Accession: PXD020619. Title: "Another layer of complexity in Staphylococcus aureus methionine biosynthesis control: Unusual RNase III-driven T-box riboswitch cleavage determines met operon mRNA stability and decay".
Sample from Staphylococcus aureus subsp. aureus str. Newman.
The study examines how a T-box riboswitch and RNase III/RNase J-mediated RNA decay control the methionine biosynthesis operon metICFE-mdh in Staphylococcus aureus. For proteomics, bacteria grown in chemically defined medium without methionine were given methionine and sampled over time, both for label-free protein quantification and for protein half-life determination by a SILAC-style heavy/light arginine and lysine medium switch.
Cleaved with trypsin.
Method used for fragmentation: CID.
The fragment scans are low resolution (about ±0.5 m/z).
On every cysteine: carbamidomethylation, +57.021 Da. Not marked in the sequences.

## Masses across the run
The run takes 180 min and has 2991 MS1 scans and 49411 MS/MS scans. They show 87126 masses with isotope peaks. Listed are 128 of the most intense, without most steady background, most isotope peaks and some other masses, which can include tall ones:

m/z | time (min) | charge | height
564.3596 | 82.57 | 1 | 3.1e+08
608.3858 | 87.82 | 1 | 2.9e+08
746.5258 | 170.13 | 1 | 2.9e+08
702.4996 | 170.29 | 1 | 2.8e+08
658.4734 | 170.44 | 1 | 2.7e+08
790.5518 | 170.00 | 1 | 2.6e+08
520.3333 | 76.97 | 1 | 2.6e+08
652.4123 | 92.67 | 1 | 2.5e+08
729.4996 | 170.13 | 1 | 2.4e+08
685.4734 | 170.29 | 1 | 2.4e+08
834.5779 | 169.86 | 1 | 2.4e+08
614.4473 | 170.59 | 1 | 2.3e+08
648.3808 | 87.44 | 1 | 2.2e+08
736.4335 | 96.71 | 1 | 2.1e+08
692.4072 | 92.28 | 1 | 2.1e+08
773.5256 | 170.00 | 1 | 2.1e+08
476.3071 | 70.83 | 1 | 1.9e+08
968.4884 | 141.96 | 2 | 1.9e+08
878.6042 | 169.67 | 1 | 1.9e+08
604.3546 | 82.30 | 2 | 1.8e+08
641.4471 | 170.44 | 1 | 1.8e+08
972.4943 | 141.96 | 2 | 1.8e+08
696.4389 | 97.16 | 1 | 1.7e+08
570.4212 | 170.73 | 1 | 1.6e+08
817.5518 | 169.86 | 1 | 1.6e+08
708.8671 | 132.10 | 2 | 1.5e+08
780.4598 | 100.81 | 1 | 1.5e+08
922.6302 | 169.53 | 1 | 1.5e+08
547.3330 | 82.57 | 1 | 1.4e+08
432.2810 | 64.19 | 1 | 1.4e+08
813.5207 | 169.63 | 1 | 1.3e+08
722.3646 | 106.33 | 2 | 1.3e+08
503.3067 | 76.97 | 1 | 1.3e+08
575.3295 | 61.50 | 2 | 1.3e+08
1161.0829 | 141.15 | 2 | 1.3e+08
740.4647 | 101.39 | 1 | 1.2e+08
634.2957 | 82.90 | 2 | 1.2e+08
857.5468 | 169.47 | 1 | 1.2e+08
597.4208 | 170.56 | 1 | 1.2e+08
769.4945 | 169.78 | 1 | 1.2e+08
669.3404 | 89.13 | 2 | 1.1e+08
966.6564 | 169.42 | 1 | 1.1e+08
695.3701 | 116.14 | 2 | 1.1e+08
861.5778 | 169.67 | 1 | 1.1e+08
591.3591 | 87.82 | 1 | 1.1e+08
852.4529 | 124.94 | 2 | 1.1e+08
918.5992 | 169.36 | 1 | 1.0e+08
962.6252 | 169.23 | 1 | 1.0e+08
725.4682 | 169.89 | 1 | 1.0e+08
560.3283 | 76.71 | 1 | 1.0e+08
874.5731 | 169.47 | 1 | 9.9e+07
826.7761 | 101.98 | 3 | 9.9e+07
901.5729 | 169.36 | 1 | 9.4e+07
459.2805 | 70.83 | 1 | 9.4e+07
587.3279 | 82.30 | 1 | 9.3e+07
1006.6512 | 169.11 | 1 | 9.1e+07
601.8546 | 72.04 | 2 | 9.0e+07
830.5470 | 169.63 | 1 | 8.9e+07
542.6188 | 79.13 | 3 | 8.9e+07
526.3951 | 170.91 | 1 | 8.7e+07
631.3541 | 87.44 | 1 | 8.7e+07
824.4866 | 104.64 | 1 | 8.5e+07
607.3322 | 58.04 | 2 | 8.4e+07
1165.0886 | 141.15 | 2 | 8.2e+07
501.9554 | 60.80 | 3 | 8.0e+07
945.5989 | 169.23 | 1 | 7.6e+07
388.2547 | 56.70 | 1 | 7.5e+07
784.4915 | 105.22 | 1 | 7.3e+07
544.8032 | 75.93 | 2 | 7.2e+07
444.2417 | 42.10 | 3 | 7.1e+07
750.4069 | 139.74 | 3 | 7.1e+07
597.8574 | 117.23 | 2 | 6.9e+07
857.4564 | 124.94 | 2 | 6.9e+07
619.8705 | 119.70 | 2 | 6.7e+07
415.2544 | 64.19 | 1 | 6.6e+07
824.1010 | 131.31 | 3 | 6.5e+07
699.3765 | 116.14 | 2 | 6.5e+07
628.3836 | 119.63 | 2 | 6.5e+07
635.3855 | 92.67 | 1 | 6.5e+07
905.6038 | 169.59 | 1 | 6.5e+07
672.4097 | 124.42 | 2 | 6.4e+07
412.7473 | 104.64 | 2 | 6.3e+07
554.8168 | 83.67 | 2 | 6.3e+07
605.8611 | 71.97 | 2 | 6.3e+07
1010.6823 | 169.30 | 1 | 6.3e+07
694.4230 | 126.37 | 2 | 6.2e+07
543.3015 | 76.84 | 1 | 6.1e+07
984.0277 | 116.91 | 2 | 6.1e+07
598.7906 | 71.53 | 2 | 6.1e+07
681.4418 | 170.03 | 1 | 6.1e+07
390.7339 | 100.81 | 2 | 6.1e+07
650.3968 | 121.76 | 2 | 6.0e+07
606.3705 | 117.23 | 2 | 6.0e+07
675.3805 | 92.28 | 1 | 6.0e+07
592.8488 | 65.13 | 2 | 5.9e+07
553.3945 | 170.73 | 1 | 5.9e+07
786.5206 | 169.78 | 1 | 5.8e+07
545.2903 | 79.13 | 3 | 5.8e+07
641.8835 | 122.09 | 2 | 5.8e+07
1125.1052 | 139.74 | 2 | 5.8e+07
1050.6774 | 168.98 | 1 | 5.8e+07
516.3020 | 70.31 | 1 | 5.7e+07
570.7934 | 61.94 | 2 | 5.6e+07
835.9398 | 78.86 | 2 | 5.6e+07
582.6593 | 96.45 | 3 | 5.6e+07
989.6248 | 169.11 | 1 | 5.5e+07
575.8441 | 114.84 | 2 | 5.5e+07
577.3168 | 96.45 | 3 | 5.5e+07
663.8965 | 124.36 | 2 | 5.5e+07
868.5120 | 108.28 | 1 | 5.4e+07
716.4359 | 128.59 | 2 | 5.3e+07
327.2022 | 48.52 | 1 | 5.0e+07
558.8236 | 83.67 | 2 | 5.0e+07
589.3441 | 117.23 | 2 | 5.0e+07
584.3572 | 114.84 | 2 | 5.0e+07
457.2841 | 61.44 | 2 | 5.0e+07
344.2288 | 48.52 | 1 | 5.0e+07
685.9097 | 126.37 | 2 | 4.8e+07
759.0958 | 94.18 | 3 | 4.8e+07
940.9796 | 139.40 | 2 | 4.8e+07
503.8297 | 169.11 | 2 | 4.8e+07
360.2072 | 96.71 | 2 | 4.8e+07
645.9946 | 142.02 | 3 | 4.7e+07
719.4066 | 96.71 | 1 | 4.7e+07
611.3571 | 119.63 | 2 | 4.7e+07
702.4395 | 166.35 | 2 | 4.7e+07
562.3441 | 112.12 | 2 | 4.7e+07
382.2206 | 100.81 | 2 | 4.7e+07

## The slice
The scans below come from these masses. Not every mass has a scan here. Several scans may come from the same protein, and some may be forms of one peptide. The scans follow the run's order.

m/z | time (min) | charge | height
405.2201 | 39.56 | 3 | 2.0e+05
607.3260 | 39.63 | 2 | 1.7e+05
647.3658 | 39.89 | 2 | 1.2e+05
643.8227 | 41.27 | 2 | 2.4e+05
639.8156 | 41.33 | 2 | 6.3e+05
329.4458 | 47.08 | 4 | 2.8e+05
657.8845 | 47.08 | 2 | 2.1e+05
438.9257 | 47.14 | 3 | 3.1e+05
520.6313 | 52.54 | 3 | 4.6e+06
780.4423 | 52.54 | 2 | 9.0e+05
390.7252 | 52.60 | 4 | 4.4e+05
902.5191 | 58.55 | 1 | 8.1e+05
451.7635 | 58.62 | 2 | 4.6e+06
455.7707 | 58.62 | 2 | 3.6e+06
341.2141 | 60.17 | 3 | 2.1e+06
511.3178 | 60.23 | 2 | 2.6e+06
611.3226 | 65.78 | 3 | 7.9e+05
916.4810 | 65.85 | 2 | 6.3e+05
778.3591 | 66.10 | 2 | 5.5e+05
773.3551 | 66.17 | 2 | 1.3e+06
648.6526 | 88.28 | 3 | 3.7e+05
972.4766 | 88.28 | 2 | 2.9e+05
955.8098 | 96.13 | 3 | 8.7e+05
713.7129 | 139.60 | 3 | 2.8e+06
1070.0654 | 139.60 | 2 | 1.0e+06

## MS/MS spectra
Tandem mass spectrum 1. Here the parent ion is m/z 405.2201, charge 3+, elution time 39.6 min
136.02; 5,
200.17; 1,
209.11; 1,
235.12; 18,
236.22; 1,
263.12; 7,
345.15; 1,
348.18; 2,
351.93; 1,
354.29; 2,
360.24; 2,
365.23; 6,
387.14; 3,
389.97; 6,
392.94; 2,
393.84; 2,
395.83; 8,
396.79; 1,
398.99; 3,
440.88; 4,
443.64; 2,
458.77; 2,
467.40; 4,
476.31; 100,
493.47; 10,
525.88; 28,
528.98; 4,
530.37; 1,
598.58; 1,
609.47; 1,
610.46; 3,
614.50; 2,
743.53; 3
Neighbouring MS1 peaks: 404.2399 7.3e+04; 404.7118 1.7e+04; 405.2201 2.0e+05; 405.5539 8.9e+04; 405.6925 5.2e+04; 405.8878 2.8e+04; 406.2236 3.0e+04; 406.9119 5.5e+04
Sequences that fit:
1. YVAHEFIQAK(+8): 0.99
Peaks accounted for: 476.31 y8++, 525.88 y9++, 235.12 a2, 263.12 b2, 365.23 b6-H2O++, 467.40 y4, 440.88 y7++, 743.53 y6, 354.29 y3, 614.50 y5

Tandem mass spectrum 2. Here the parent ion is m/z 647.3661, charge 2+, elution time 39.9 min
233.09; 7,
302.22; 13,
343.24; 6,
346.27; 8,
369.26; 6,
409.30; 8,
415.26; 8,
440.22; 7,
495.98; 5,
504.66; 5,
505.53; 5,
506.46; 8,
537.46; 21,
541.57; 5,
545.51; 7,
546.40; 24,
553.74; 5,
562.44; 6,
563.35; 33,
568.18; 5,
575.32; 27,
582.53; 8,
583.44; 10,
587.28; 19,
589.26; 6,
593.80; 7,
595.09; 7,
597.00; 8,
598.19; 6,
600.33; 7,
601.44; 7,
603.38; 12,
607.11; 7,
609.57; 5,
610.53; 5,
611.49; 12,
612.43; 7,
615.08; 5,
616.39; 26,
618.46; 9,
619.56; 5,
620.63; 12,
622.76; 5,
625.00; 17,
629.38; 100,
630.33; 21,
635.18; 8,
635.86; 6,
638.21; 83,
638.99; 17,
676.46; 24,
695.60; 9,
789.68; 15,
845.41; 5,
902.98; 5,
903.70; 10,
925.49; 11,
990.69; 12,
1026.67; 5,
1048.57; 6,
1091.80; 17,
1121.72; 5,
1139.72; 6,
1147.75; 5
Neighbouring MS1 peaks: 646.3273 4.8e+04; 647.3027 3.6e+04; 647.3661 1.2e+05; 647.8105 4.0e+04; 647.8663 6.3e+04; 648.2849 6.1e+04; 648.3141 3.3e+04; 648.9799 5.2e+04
Sequences that fit:
1. TTTSNLIGHTLK(+8): 0.99
Peaks accounted for: 638.21 prec-H2O++, 563.35 y5, 546.40 y5-NH3 or y10++, 676.46 y6, 537.46 y10-H2O++, 1091.80 y10, 789.68 y7, 990.69 y9, 925.49 b9, 903.70 y8, 618.46 b6, 597.00 y11++, 506.46 y4, 601.44 b6-NH3, 600.33 b6-H2O, 545.51 y5-H2O, 369.26 y3, 1139.72 b11, 1121.72 b11-H2O, 1026.67 b10, 495.98 y9++

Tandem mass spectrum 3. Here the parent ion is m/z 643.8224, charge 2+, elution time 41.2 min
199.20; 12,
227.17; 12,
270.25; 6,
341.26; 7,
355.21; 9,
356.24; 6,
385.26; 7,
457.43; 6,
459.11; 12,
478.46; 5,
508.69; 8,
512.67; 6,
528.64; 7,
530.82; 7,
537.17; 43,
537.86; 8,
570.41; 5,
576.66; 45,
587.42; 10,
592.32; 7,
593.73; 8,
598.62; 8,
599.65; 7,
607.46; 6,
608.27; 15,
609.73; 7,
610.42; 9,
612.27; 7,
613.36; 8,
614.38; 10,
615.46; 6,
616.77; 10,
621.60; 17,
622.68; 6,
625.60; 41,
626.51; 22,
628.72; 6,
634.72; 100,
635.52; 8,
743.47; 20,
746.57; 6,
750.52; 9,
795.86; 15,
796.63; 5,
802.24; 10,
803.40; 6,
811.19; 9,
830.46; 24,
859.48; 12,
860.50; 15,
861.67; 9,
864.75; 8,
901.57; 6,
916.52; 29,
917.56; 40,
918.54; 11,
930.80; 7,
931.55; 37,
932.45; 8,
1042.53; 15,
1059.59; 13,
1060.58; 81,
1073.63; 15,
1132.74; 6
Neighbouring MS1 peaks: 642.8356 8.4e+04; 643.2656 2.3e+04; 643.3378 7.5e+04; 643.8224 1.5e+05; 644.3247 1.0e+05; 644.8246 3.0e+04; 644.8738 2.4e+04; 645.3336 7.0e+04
Sequences that fit:
1. LIETSECVAEK(+8): 0.99
Peaks accounted for: 634.72 prec-H2O++, 1060.58 y9, 931.55 y8, 830.46 y7, 743.47 y6, 1042.53 y9-H2O, 227.17 b2, 199.20 a2, 587.42 y10++, 614.38 y5, 355.21 y3, 530.82 y9++, 457.43 b4, 1132.74 b10

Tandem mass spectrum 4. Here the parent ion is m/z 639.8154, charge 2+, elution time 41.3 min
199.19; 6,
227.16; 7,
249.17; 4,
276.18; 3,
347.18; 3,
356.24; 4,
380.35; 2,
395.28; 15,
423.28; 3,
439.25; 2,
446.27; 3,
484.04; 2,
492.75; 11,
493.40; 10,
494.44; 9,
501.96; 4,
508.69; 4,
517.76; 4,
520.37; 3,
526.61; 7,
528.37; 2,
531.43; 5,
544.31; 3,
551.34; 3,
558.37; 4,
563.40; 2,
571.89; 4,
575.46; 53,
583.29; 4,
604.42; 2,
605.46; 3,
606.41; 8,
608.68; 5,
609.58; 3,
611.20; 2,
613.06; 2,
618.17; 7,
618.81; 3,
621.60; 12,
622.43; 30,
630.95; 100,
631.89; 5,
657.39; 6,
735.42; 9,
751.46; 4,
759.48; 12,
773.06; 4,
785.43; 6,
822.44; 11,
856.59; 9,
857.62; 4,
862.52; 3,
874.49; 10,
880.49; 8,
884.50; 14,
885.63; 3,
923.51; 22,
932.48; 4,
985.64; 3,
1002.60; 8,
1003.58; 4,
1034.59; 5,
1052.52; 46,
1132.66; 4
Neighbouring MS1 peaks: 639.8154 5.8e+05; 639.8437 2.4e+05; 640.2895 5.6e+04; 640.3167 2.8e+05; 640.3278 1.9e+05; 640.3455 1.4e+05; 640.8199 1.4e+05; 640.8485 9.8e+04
Against scan 3, the neutral mass is about 8.01 Da lighter. Shared peaks include scan 3's b2 and b10. Shifted by that mass: scan 3's y3 to 347.18, y5 to 606.41, y6 to 735.42, y7 to 822.44, y8 to 923.51.
Sequences that fit:
1. LIETSECVAEK: 0.99
Peaks accounted for: 630.95 prec-H2O++, 1052.52 y9, 923.51 y8, 822.44 y7, 735.42 y6, 606.41 y5, 227.16 b2, 199.19 a2, 1034.59 y9-H2O, 356.24 b3, 932.48 b8, 1132.66 b10, 1003.58 b9, 347.18 y3, 544.31 b5, 276.18 y2, 446.27 y4, 439.25 b4-H2O

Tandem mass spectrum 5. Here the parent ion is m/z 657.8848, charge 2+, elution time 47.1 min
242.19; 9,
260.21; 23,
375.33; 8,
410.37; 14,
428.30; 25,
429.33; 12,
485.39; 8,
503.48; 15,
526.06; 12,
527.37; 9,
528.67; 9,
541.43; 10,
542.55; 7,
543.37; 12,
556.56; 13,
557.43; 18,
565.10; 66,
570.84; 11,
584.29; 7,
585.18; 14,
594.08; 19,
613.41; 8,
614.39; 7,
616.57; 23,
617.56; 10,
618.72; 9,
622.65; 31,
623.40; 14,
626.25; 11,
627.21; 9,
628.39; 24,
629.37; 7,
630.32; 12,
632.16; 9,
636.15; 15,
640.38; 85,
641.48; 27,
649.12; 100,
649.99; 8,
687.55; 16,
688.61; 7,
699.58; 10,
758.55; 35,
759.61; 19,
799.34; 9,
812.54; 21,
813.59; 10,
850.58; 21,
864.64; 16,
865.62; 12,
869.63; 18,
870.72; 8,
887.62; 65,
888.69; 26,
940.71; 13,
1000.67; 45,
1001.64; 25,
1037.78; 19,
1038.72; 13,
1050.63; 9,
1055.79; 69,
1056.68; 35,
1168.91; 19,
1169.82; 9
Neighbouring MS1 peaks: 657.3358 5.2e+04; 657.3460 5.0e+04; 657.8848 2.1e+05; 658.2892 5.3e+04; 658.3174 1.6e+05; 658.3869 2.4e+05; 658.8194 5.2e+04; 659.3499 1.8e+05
Sequences that fit:
1. GEKLEAAIKDLK: 0.99
Peaks accounted for: 649.12 prec-H2O++, 1055.79 b10, 565.10 y10++, 887.62 y8, 1000.67 y9, 758.55 y7, 1056.68 b10 isotope, 888.69 y8 isotope, 1001.64 y9 isotope, 428.30 b4, 628.39 b6, 260.21 y2, 616.57 y5, 812.54 b8, 759.61 y7 isotope, 557.43 b5, 869.63 y8-H2O, 687.55 y6, 503.48 y4, 410.37 b4-H2O, 940.71 b9, 699.58 b7, 617.56 y5 isotope, 813.59 b8 isotope, 242.19 y2-H2O, 870.72 y8-H2O isotope, 485.39 y4-H2O, 375.33 y3, 688.61 y6 isotope

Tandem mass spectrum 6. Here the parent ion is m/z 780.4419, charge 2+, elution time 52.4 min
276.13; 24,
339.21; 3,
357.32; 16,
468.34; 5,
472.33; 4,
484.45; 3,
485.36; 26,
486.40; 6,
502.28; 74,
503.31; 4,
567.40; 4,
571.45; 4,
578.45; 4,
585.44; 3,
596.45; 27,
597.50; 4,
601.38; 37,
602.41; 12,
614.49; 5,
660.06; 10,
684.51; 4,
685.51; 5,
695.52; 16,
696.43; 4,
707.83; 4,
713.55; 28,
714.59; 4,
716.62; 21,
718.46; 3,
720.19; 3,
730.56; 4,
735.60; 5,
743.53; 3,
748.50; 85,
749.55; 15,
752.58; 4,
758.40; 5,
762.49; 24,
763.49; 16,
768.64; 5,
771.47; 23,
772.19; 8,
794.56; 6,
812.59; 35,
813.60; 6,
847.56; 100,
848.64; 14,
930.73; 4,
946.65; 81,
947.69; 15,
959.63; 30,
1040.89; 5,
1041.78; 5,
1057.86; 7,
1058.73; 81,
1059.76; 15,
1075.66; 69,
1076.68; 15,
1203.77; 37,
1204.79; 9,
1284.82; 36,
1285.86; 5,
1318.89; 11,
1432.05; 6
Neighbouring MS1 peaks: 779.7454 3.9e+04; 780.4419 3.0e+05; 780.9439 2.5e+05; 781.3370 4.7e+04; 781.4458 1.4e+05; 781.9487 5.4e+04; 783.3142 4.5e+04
Sequences that fit:
1. KLDKEVVFVPETR: 0.99
Peaks accounted for: 847.56 y7, 748.50 y6, 1058.73 b9, 946.65 y8, 502.28 y4, 1075.66 y9, 601.38 y5, 1203.77 y10, 1284.82 b11, 812.59 b7, 959.63 b8, 713.55 b6, 596.45 b5-H2O, 485.36 b4, 276.13 y2, 771.47 prec-H2O++, 716.62 y12++, 357.32 b3, 695.52 b6-H2O, 947.69 y8 isotope, 1076.68 y9 isotope, 749.55 y6 isotope, 1059.76 b9 isotope, 848.64 y7 isotope, 602.41 y5 isotope, 1318.89 y11, 660.06 y11++, 1204.79 y10 isotope, 486.40 b4 isotope, 813.60 b7 isotope, 794.56 b7-H2O, 614.49 b5, 468.34 b4-NH3, 1041.78 b9-NH3, 685.51 a6, 1285.86 b11 isotope, 730.56 y6-H2O, 578.45 b10++, 714.59 b6 isotope, 503.31 y4 isotope, 339.21 b3-H2O, 484.45 y4-H2O

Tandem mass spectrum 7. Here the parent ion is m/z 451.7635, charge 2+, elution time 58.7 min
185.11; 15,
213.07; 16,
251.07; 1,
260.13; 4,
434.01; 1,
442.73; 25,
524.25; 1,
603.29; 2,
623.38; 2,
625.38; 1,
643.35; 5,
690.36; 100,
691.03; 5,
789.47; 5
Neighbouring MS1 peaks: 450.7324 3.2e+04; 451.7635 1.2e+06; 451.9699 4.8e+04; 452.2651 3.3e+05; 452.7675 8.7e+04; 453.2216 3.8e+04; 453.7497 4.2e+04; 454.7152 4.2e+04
Sequences that fit:
1. IVSDLDLK: 0.99
Peaks accounted for: 690.36 y6, 442.73 prec-H2O++, 213.07 b2, 185.11 a2, 643.35 b6, 789.47 y7, 260.13 y2, 603.29 y5, 625.38 b6-H2O

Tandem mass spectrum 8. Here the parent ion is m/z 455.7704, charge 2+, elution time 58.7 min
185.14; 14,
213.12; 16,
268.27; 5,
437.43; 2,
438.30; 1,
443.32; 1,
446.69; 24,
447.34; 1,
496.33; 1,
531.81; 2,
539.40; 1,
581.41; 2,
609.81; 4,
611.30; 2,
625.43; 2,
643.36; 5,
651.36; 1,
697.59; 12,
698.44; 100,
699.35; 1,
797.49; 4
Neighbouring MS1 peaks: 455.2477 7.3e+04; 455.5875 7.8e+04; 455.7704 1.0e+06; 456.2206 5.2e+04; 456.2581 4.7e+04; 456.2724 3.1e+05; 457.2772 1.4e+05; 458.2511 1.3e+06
Against scan 7, the neutral mass is about 8.01 Da heavier. The peaks in common include scan 7's b2 and b6. Moved by the same mass: scan 7's y2 to 268.27, y6 to 698.44, y7 to 797.49.
Sequences that fit:
1. IVSDLDLK(+8): 0.99
Peaks accounted for: 698.44 y6, 446.69 prec-H2O++, 213.12 b2, 185.14 a2, 643.36 b6, 268.27 y2, 797.49 y7, 699.35 y6 isotope

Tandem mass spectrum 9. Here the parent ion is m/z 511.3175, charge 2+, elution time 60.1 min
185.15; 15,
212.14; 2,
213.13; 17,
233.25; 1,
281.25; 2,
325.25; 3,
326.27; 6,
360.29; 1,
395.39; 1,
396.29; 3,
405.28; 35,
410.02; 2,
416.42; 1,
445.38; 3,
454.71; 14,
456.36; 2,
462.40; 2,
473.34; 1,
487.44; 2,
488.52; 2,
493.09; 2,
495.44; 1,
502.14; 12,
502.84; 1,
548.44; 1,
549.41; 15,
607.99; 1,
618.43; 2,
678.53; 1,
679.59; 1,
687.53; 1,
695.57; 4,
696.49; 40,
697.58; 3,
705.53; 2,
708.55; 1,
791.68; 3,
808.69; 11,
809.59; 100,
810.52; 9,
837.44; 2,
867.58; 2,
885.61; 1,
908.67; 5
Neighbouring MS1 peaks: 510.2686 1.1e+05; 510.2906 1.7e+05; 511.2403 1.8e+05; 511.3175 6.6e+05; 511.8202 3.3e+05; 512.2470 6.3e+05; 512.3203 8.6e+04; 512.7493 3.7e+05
Sequences that fit:
1. IVLFSHLGK(+8): 0.99
Peaks accounted for: 809.59 y7, 696.49 y6, 405.28 y7++, 213.13 b2, 185.15 a2, 549.41 y5, 454.71 y8++, 502.14 prec-H2O++, 326.27 b3, 908.67 y8, 791.68 y7-H2O, 396.29 y7-H2O++, 325.25 y3, 462.40 y4, 212.14 y2

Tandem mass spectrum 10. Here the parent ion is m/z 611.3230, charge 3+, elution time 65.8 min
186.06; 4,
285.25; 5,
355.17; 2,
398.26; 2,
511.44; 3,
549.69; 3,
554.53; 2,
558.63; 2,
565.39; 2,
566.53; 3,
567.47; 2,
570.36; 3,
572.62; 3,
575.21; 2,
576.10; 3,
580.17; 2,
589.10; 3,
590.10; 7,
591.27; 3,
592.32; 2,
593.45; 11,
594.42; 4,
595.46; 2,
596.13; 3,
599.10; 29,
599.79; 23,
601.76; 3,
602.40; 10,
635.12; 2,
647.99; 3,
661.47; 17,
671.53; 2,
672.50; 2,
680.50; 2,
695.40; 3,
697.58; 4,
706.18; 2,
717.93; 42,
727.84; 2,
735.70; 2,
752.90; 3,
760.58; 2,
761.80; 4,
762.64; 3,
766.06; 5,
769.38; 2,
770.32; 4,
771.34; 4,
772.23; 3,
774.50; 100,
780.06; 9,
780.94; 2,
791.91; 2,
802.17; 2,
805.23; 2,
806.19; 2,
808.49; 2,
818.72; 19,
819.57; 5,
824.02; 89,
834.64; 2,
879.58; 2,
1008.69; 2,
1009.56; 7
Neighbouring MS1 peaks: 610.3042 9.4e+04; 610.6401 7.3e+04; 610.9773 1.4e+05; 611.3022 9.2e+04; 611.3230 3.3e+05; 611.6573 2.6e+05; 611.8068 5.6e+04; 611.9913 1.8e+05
Sequences that fit:
1. GQVLINNEKDLQEGFK: 0.90
Peaks accounted for: 774.50 y13++, 824.02 y14++, 717.93 y12++, 661.47 y11++, 285.25 b3, 186.06 b2, 511.44 b5, 398.26 b4

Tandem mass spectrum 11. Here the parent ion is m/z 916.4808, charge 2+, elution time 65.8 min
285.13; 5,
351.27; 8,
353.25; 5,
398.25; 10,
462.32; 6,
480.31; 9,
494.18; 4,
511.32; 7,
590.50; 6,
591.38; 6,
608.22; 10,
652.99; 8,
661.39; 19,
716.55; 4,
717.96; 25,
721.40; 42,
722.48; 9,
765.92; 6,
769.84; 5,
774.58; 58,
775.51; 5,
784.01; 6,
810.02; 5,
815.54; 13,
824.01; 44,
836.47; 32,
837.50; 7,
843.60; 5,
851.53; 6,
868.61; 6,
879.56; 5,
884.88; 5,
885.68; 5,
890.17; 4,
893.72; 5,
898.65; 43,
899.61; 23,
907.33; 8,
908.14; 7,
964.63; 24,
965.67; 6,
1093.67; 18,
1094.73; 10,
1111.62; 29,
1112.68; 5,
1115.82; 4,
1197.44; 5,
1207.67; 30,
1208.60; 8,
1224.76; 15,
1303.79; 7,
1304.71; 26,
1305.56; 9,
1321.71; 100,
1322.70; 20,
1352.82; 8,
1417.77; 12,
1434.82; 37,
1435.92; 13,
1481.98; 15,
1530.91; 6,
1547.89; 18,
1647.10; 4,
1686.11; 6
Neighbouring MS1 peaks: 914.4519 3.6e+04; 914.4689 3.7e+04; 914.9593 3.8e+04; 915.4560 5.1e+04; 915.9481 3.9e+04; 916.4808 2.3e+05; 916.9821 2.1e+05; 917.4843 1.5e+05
The same neutral mass as scan 10, at another charge and at about the same time. Recurring here: scan 10's b3, b4, b5, y11++, y12++, y13++ and y14++.
Sequences that fit:
1. GQVLINNEKDLQEGFK: 0.99
Peaks accounted for: 1321.71 y11, 774.58 y13++, 824.01 y14++, 721.40 y6, 1434.82 y12, 836.47 y7, 1207.67 y10, 1111.62 b10, 1304.71 y11-NH3, 717.96 y12++, 964.63 y8, 1322.70 y11 isotope, 661.39 y11++, 1093.67 y9, 1547.89 y13, 1224.76 b11, 1481.98 b13, 1435.92 y12 isotope, 1417.77 y12-NH3, 608.22 y5 or b6-NH3, 398.25 b4, 1094.73 y9 isotope, 480.31 y4, 1305.56 y11-NH3 isotope, 1208.60 y10 isotope, 1352.82 b12, 351.27 y3, 1303.79 y11-H2O, 837.50 y7 isotope, 511.32 b5, 590.50 y5-H2O, 851.53 b8-NH3, 1686.11 b15, 868.61 b8, 462.32 y4-H2O, 1530.91 y13-NH3, 965.67 y8 isotope, 285.13 b3, 1112.68 b10 isotope, 843.60 b15++

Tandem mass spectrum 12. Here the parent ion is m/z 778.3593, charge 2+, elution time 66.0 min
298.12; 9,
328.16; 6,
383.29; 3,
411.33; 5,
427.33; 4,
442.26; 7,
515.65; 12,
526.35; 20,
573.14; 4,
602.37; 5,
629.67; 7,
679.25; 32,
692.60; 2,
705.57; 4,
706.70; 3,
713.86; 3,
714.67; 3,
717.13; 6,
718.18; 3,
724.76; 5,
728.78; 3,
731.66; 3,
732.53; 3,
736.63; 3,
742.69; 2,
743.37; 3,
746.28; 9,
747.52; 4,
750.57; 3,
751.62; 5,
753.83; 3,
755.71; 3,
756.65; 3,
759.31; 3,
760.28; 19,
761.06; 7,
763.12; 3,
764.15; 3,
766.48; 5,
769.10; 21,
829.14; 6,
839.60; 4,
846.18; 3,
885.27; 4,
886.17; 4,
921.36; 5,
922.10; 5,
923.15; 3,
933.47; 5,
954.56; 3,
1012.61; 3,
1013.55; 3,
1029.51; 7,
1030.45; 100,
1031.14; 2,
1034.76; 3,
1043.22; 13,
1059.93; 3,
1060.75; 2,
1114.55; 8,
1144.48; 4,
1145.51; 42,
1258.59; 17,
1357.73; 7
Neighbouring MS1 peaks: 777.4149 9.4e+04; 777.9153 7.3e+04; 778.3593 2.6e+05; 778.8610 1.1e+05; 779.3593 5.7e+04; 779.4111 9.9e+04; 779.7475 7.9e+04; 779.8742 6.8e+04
Sequences that fit:
1. VVVLDPSEDCPCR(+10): 0.99
Peaks accounted for: 1030.45 y8, 1145.51 y9, 679.25 y11++, 769.10 prec-H2O++, 526.35 b5, 1258.59 y10, 515.65 y8++, 298.12 b3, 1114.55 b10, 1357.73 y11, 442.26 y3, 328.16 y2-NH3, 411.33 b4, 933.47 y7, 602.37 y4, 839.60 b8, 383.29 a4, 954.56 b9

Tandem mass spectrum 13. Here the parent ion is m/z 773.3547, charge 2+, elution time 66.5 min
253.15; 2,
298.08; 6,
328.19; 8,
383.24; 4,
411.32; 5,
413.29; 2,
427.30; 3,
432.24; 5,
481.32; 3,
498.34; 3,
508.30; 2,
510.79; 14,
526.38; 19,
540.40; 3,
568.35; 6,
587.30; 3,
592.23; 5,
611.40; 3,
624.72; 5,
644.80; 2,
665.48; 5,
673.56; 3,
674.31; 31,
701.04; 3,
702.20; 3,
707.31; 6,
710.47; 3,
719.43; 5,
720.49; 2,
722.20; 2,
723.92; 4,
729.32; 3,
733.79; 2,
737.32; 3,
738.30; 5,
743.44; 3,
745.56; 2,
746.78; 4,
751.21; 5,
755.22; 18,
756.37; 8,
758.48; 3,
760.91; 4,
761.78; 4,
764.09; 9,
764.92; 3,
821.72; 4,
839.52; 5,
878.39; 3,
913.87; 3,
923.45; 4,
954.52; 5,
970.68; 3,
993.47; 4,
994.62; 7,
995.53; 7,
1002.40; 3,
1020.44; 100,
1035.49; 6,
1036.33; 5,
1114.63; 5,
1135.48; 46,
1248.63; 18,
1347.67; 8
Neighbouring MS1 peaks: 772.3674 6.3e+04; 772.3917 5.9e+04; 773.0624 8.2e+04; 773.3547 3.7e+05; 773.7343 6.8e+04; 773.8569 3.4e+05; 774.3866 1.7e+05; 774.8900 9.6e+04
Relative to scan 12, this peptide measures about 10.01 Da lighter. Shared peaks include scan 12's b4, b5, b8, b9 and b10. Shifted by that mass, divided by the ion's charge: that scan's y3 to 432.24, y4 to 592.23, y7 to 923.45, y8 to 1020.44, y8++ to 510.79.
Sequences that fit:
1. VVVLDPSEDCPCR: 0.99
Peaks accounted for: 1020.44 y8, 1135.48 y9, 674.31 y11++, 526.38 b5, 1248.63 y10, 510.79 y8++, 764.09 prec-H2O++, 1347.67 y11, 568.35 y9++, 707.31 y5, 1114.63 b10, 432.24 y3, 839.52 b8, 592.23 y4, 411.32 b4, 954.52 b9, 723.92 y12++, 923.45 y7, 1002.40 y8-H2O, 710.47 b7, 498.34 a5, 508.30 b5-H2O

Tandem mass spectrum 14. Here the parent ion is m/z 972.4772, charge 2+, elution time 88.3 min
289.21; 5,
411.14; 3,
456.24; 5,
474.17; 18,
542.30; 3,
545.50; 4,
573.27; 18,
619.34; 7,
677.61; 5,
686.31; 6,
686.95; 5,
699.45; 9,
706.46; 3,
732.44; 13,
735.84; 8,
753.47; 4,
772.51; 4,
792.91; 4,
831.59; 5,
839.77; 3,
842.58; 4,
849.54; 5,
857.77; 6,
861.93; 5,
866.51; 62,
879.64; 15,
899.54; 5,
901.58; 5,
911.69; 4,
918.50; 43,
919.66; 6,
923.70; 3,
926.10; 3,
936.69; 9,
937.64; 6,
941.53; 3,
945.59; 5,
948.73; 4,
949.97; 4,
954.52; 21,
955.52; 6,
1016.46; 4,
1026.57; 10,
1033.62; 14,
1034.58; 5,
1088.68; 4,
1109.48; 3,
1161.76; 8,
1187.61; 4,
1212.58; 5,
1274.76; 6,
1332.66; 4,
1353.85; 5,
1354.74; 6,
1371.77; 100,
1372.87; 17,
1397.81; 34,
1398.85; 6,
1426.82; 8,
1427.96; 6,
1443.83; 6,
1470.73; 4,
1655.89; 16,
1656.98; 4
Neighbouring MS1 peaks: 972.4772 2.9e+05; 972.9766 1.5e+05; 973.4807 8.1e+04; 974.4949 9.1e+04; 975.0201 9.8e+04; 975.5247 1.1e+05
Sequences that fit:
1. (+26)-ADFNVPLKDGEITNDNR: 0.85
Peaks accounted for: 1371.77 y12, 866.51 y15++, 918.50 y8, 474.17 b4, 573.27 b5, 1372.87 y12 isotope, 1655.89 b15, 1033.62 y9, 732.44 y6, 1026.57 b9, 1161.76 y10, 1426.82 b13, 619.34 y5, 1354.74 y12-NH3, 1274.76 y11, 919.66 y8 isotope, 1427.96 b13 isotope, 456.24 b4-H2O, 1353.85 y12-H2O, 1034.58 y9 isotope, 289.21 y2, 1212.58 b11, 911.69 b8, 545.50 a5, 1016.46 y9-NH3, 1470.73 y13, 1656.98 b15 isotope

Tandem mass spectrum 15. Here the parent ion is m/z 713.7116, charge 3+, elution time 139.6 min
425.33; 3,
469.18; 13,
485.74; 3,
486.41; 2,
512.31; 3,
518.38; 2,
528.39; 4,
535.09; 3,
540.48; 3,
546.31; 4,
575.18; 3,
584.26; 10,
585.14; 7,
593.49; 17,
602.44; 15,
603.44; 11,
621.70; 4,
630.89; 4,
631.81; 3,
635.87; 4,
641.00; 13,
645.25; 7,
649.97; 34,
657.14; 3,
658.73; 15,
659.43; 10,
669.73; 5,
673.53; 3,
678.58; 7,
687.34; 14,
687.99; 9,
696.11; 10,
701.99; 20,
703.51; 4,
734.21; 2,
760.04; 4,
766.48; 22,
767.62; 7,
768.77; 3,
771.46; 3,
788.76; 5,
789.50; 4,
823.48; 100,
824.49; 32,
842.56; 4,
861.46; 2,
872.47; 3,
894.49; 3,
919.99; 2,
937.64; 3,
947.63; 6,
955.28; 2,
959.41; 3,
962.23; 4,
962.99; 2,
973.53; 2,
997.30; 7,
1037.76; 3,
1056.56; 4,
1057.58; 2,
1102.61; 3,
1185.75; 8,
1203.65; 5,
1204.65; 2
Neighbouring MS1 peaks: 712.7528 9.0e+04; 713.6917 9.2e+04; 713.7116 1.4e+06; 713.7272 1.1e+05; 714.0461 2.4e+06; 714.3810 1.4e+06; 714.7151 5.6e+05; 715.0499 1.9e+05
Sequences that fit:
1. ESTDIDKAIETLGYPFIVK: 0.99
Peaks accounted for: 823.48 y7, 649.97 b12-H2O++, 824.49 y7 isotope, 766.48 y6, 593.49 b11-H2O++, 602.44 b11++, 658.73 b12++, 687.34 b13++, 469.18 y8++, 584.26 y10++, 767.62 y6 isotope, 947.63 b17++, 1203.65 b11, 789.50 b7, 962.23 y17++, 546.31 b5, 1037.76 y9, 1102.61 b10, 973.53 b9, 1204.65 b11 isotope

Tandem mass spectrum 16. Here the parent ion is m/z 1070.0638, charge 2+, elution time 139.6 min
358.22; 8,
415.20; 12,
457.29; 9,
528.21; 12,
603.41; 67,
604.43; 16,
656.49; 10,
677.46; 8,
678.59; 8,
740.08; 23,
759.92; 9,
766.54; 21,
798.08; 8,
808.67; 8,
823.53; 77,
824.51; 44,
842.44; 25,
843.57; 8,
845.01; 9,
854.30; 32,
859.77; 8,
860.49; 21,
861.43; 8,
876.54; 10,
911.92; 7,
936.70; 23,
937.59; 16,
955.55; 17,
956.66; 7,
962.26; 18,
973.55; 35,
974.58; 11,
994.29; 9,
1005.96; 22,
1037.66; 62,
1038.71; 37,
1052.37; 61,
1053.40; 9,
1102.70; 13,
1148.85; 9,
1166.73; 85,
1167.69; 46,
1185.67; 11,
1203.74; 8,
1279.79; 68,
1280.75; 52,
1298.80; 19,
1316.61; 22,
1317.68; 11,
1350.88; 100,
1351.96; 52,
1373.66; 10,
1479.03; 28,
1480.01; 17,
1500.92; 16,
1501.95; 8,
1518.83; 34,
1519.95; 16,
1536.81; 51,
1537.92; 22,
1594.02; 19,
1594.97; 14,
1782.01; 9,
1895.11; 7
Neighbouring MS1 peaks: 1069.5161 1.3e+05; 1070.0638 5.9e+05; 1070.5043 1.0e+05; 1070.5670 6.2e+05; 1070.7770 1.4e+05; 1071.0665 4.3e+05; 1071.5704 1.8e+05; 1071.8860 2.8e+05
The same neutral mass as scan 15, in a different charge state and at about the same time. Recurring here: scan 15's b9, b10, b11, y6, y7, y9 and y17++.
Sequences that fit:
1. ESTDIDKAIETLGYPFIVK: 0.99
Peaks accounted for: 1350.88 y12, 1166.73 y10, 823.53 y7, 1279.79 y11, 603.41 y5, 1037.66 y9, 1280.75 y11 isotope, 1351.96 y12 isotope, 1536.81 b14, 1167.69 y10 isotope, 824.51 y7 isotope, 1038.71 y9 isotope, 973.55 b9, 1518.83 b14-H2O, 854.30 y15++, 1479.03 y13, 842.44 b8-H2O, 740.08 y13++, 936.70 y8, 1537.92 b14 isotope, 1316.61 b12, 766.54 y6, 860.49 b8, 1298.80 b12-H2O, 1594.02 y14, 962.26 y17++, 955.55 b9-H2O, 1480.01 y13 isotope, 1519.95 b14-H2O isotope, 937.59 y8 isotope, 604.43 y5 isotope, 1594.97 y14 isotope, 1102.70 b10, 528.21 b5-H2O, 415.20 b4-H2O, 974.58 b9 isotope, 1317.68 b12 isotope, 1185.67 b11-H2O, 1373.66 b13, 845.01 y15-H2O++, 1203.74 b11, 678.59 b13-H2O++, 861.43 b8 isotope, 808.67 b15-H2O++, 911.92 y16++

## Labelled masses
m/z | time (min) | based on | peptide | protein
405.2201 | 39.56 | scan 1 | YVAHEFIQAK(+8) | purK
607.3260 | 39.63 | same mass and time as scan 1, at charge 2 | YVAHEFIQAK(+8) | purK
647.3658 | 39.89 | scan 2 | TTTSNLIGHTLK(+8) | murT
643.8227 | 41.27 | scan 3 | LIETSECVAEK(+8) | purK
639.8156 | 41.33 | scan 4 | LIETSECVAEK | purK
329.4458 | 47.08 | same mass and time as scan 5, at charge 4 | GEKLEAAIKDLK | pgk
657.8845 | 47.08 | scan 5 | GEKLEAAIKDLK | pgk
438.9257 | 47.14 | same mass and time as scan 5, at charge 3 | GEKLEAAIKDLK | pgk
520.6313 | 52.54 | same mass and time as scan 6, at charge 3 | KLDKEVVFVPETR | pgk
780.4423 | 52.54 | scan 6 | KLDKEVVFVPETR | pgk
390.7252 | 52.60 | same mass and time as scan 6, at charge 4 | KLDKEVVFVPETR | pgk
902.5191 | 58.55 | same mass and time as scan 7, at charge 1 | IVSDLDLK | pgk
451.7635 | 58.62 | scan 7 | IVSDLDLK | pgk
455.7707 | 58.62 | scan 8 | IVSDLDLK(+8) | pgk
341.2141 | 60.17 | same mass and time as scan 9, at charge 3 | IVLFSHLGK(+8) | pgk
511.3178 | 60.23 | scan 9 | IVLFSHLGK(+8) | pgk
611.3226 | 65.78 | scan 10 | GQVLINNEKDLQEGFK | purK
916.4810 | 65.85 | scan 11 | GQVLINNEKDLQEGFK | purK
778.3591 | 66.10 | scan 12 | VVVLDPSEDCPCR(+10) | purK
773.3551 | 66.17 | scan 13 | VVVLDPSEDCPCR | purK
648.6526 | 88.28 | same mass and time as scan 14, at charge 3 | (+26)-ADFNVPLKDGEITNDNR | pgk
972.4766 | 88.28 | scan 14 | (+26)-ADFNVPLKDGEITNDNR | pgk
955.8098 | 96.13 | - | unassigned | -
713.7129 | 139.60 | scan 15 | ESTDIDKAIETLGYPFIVK | purK
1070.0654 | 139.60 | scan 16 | ESTDIDKAIETLGYPFIVK | purK

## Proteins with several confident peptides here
- Scans 1, 3, 4, 10, 11, 12, 13, 15 and 16: 5 peptides of N5-carboxyaminoimidazole ribonucleotide synthase (purK, Q99V32). These scans cover residues 35-57, 130-148 and 158-184 of its 374 residues.
- Scans 5, 6, 7, 8, 9 and 14: 5 peptides of Phosphoglycerate kinase (pgk, A6QF82). These scans cover residues 5-12, 20-36, 54-62 and 84-108 of its 396 residues.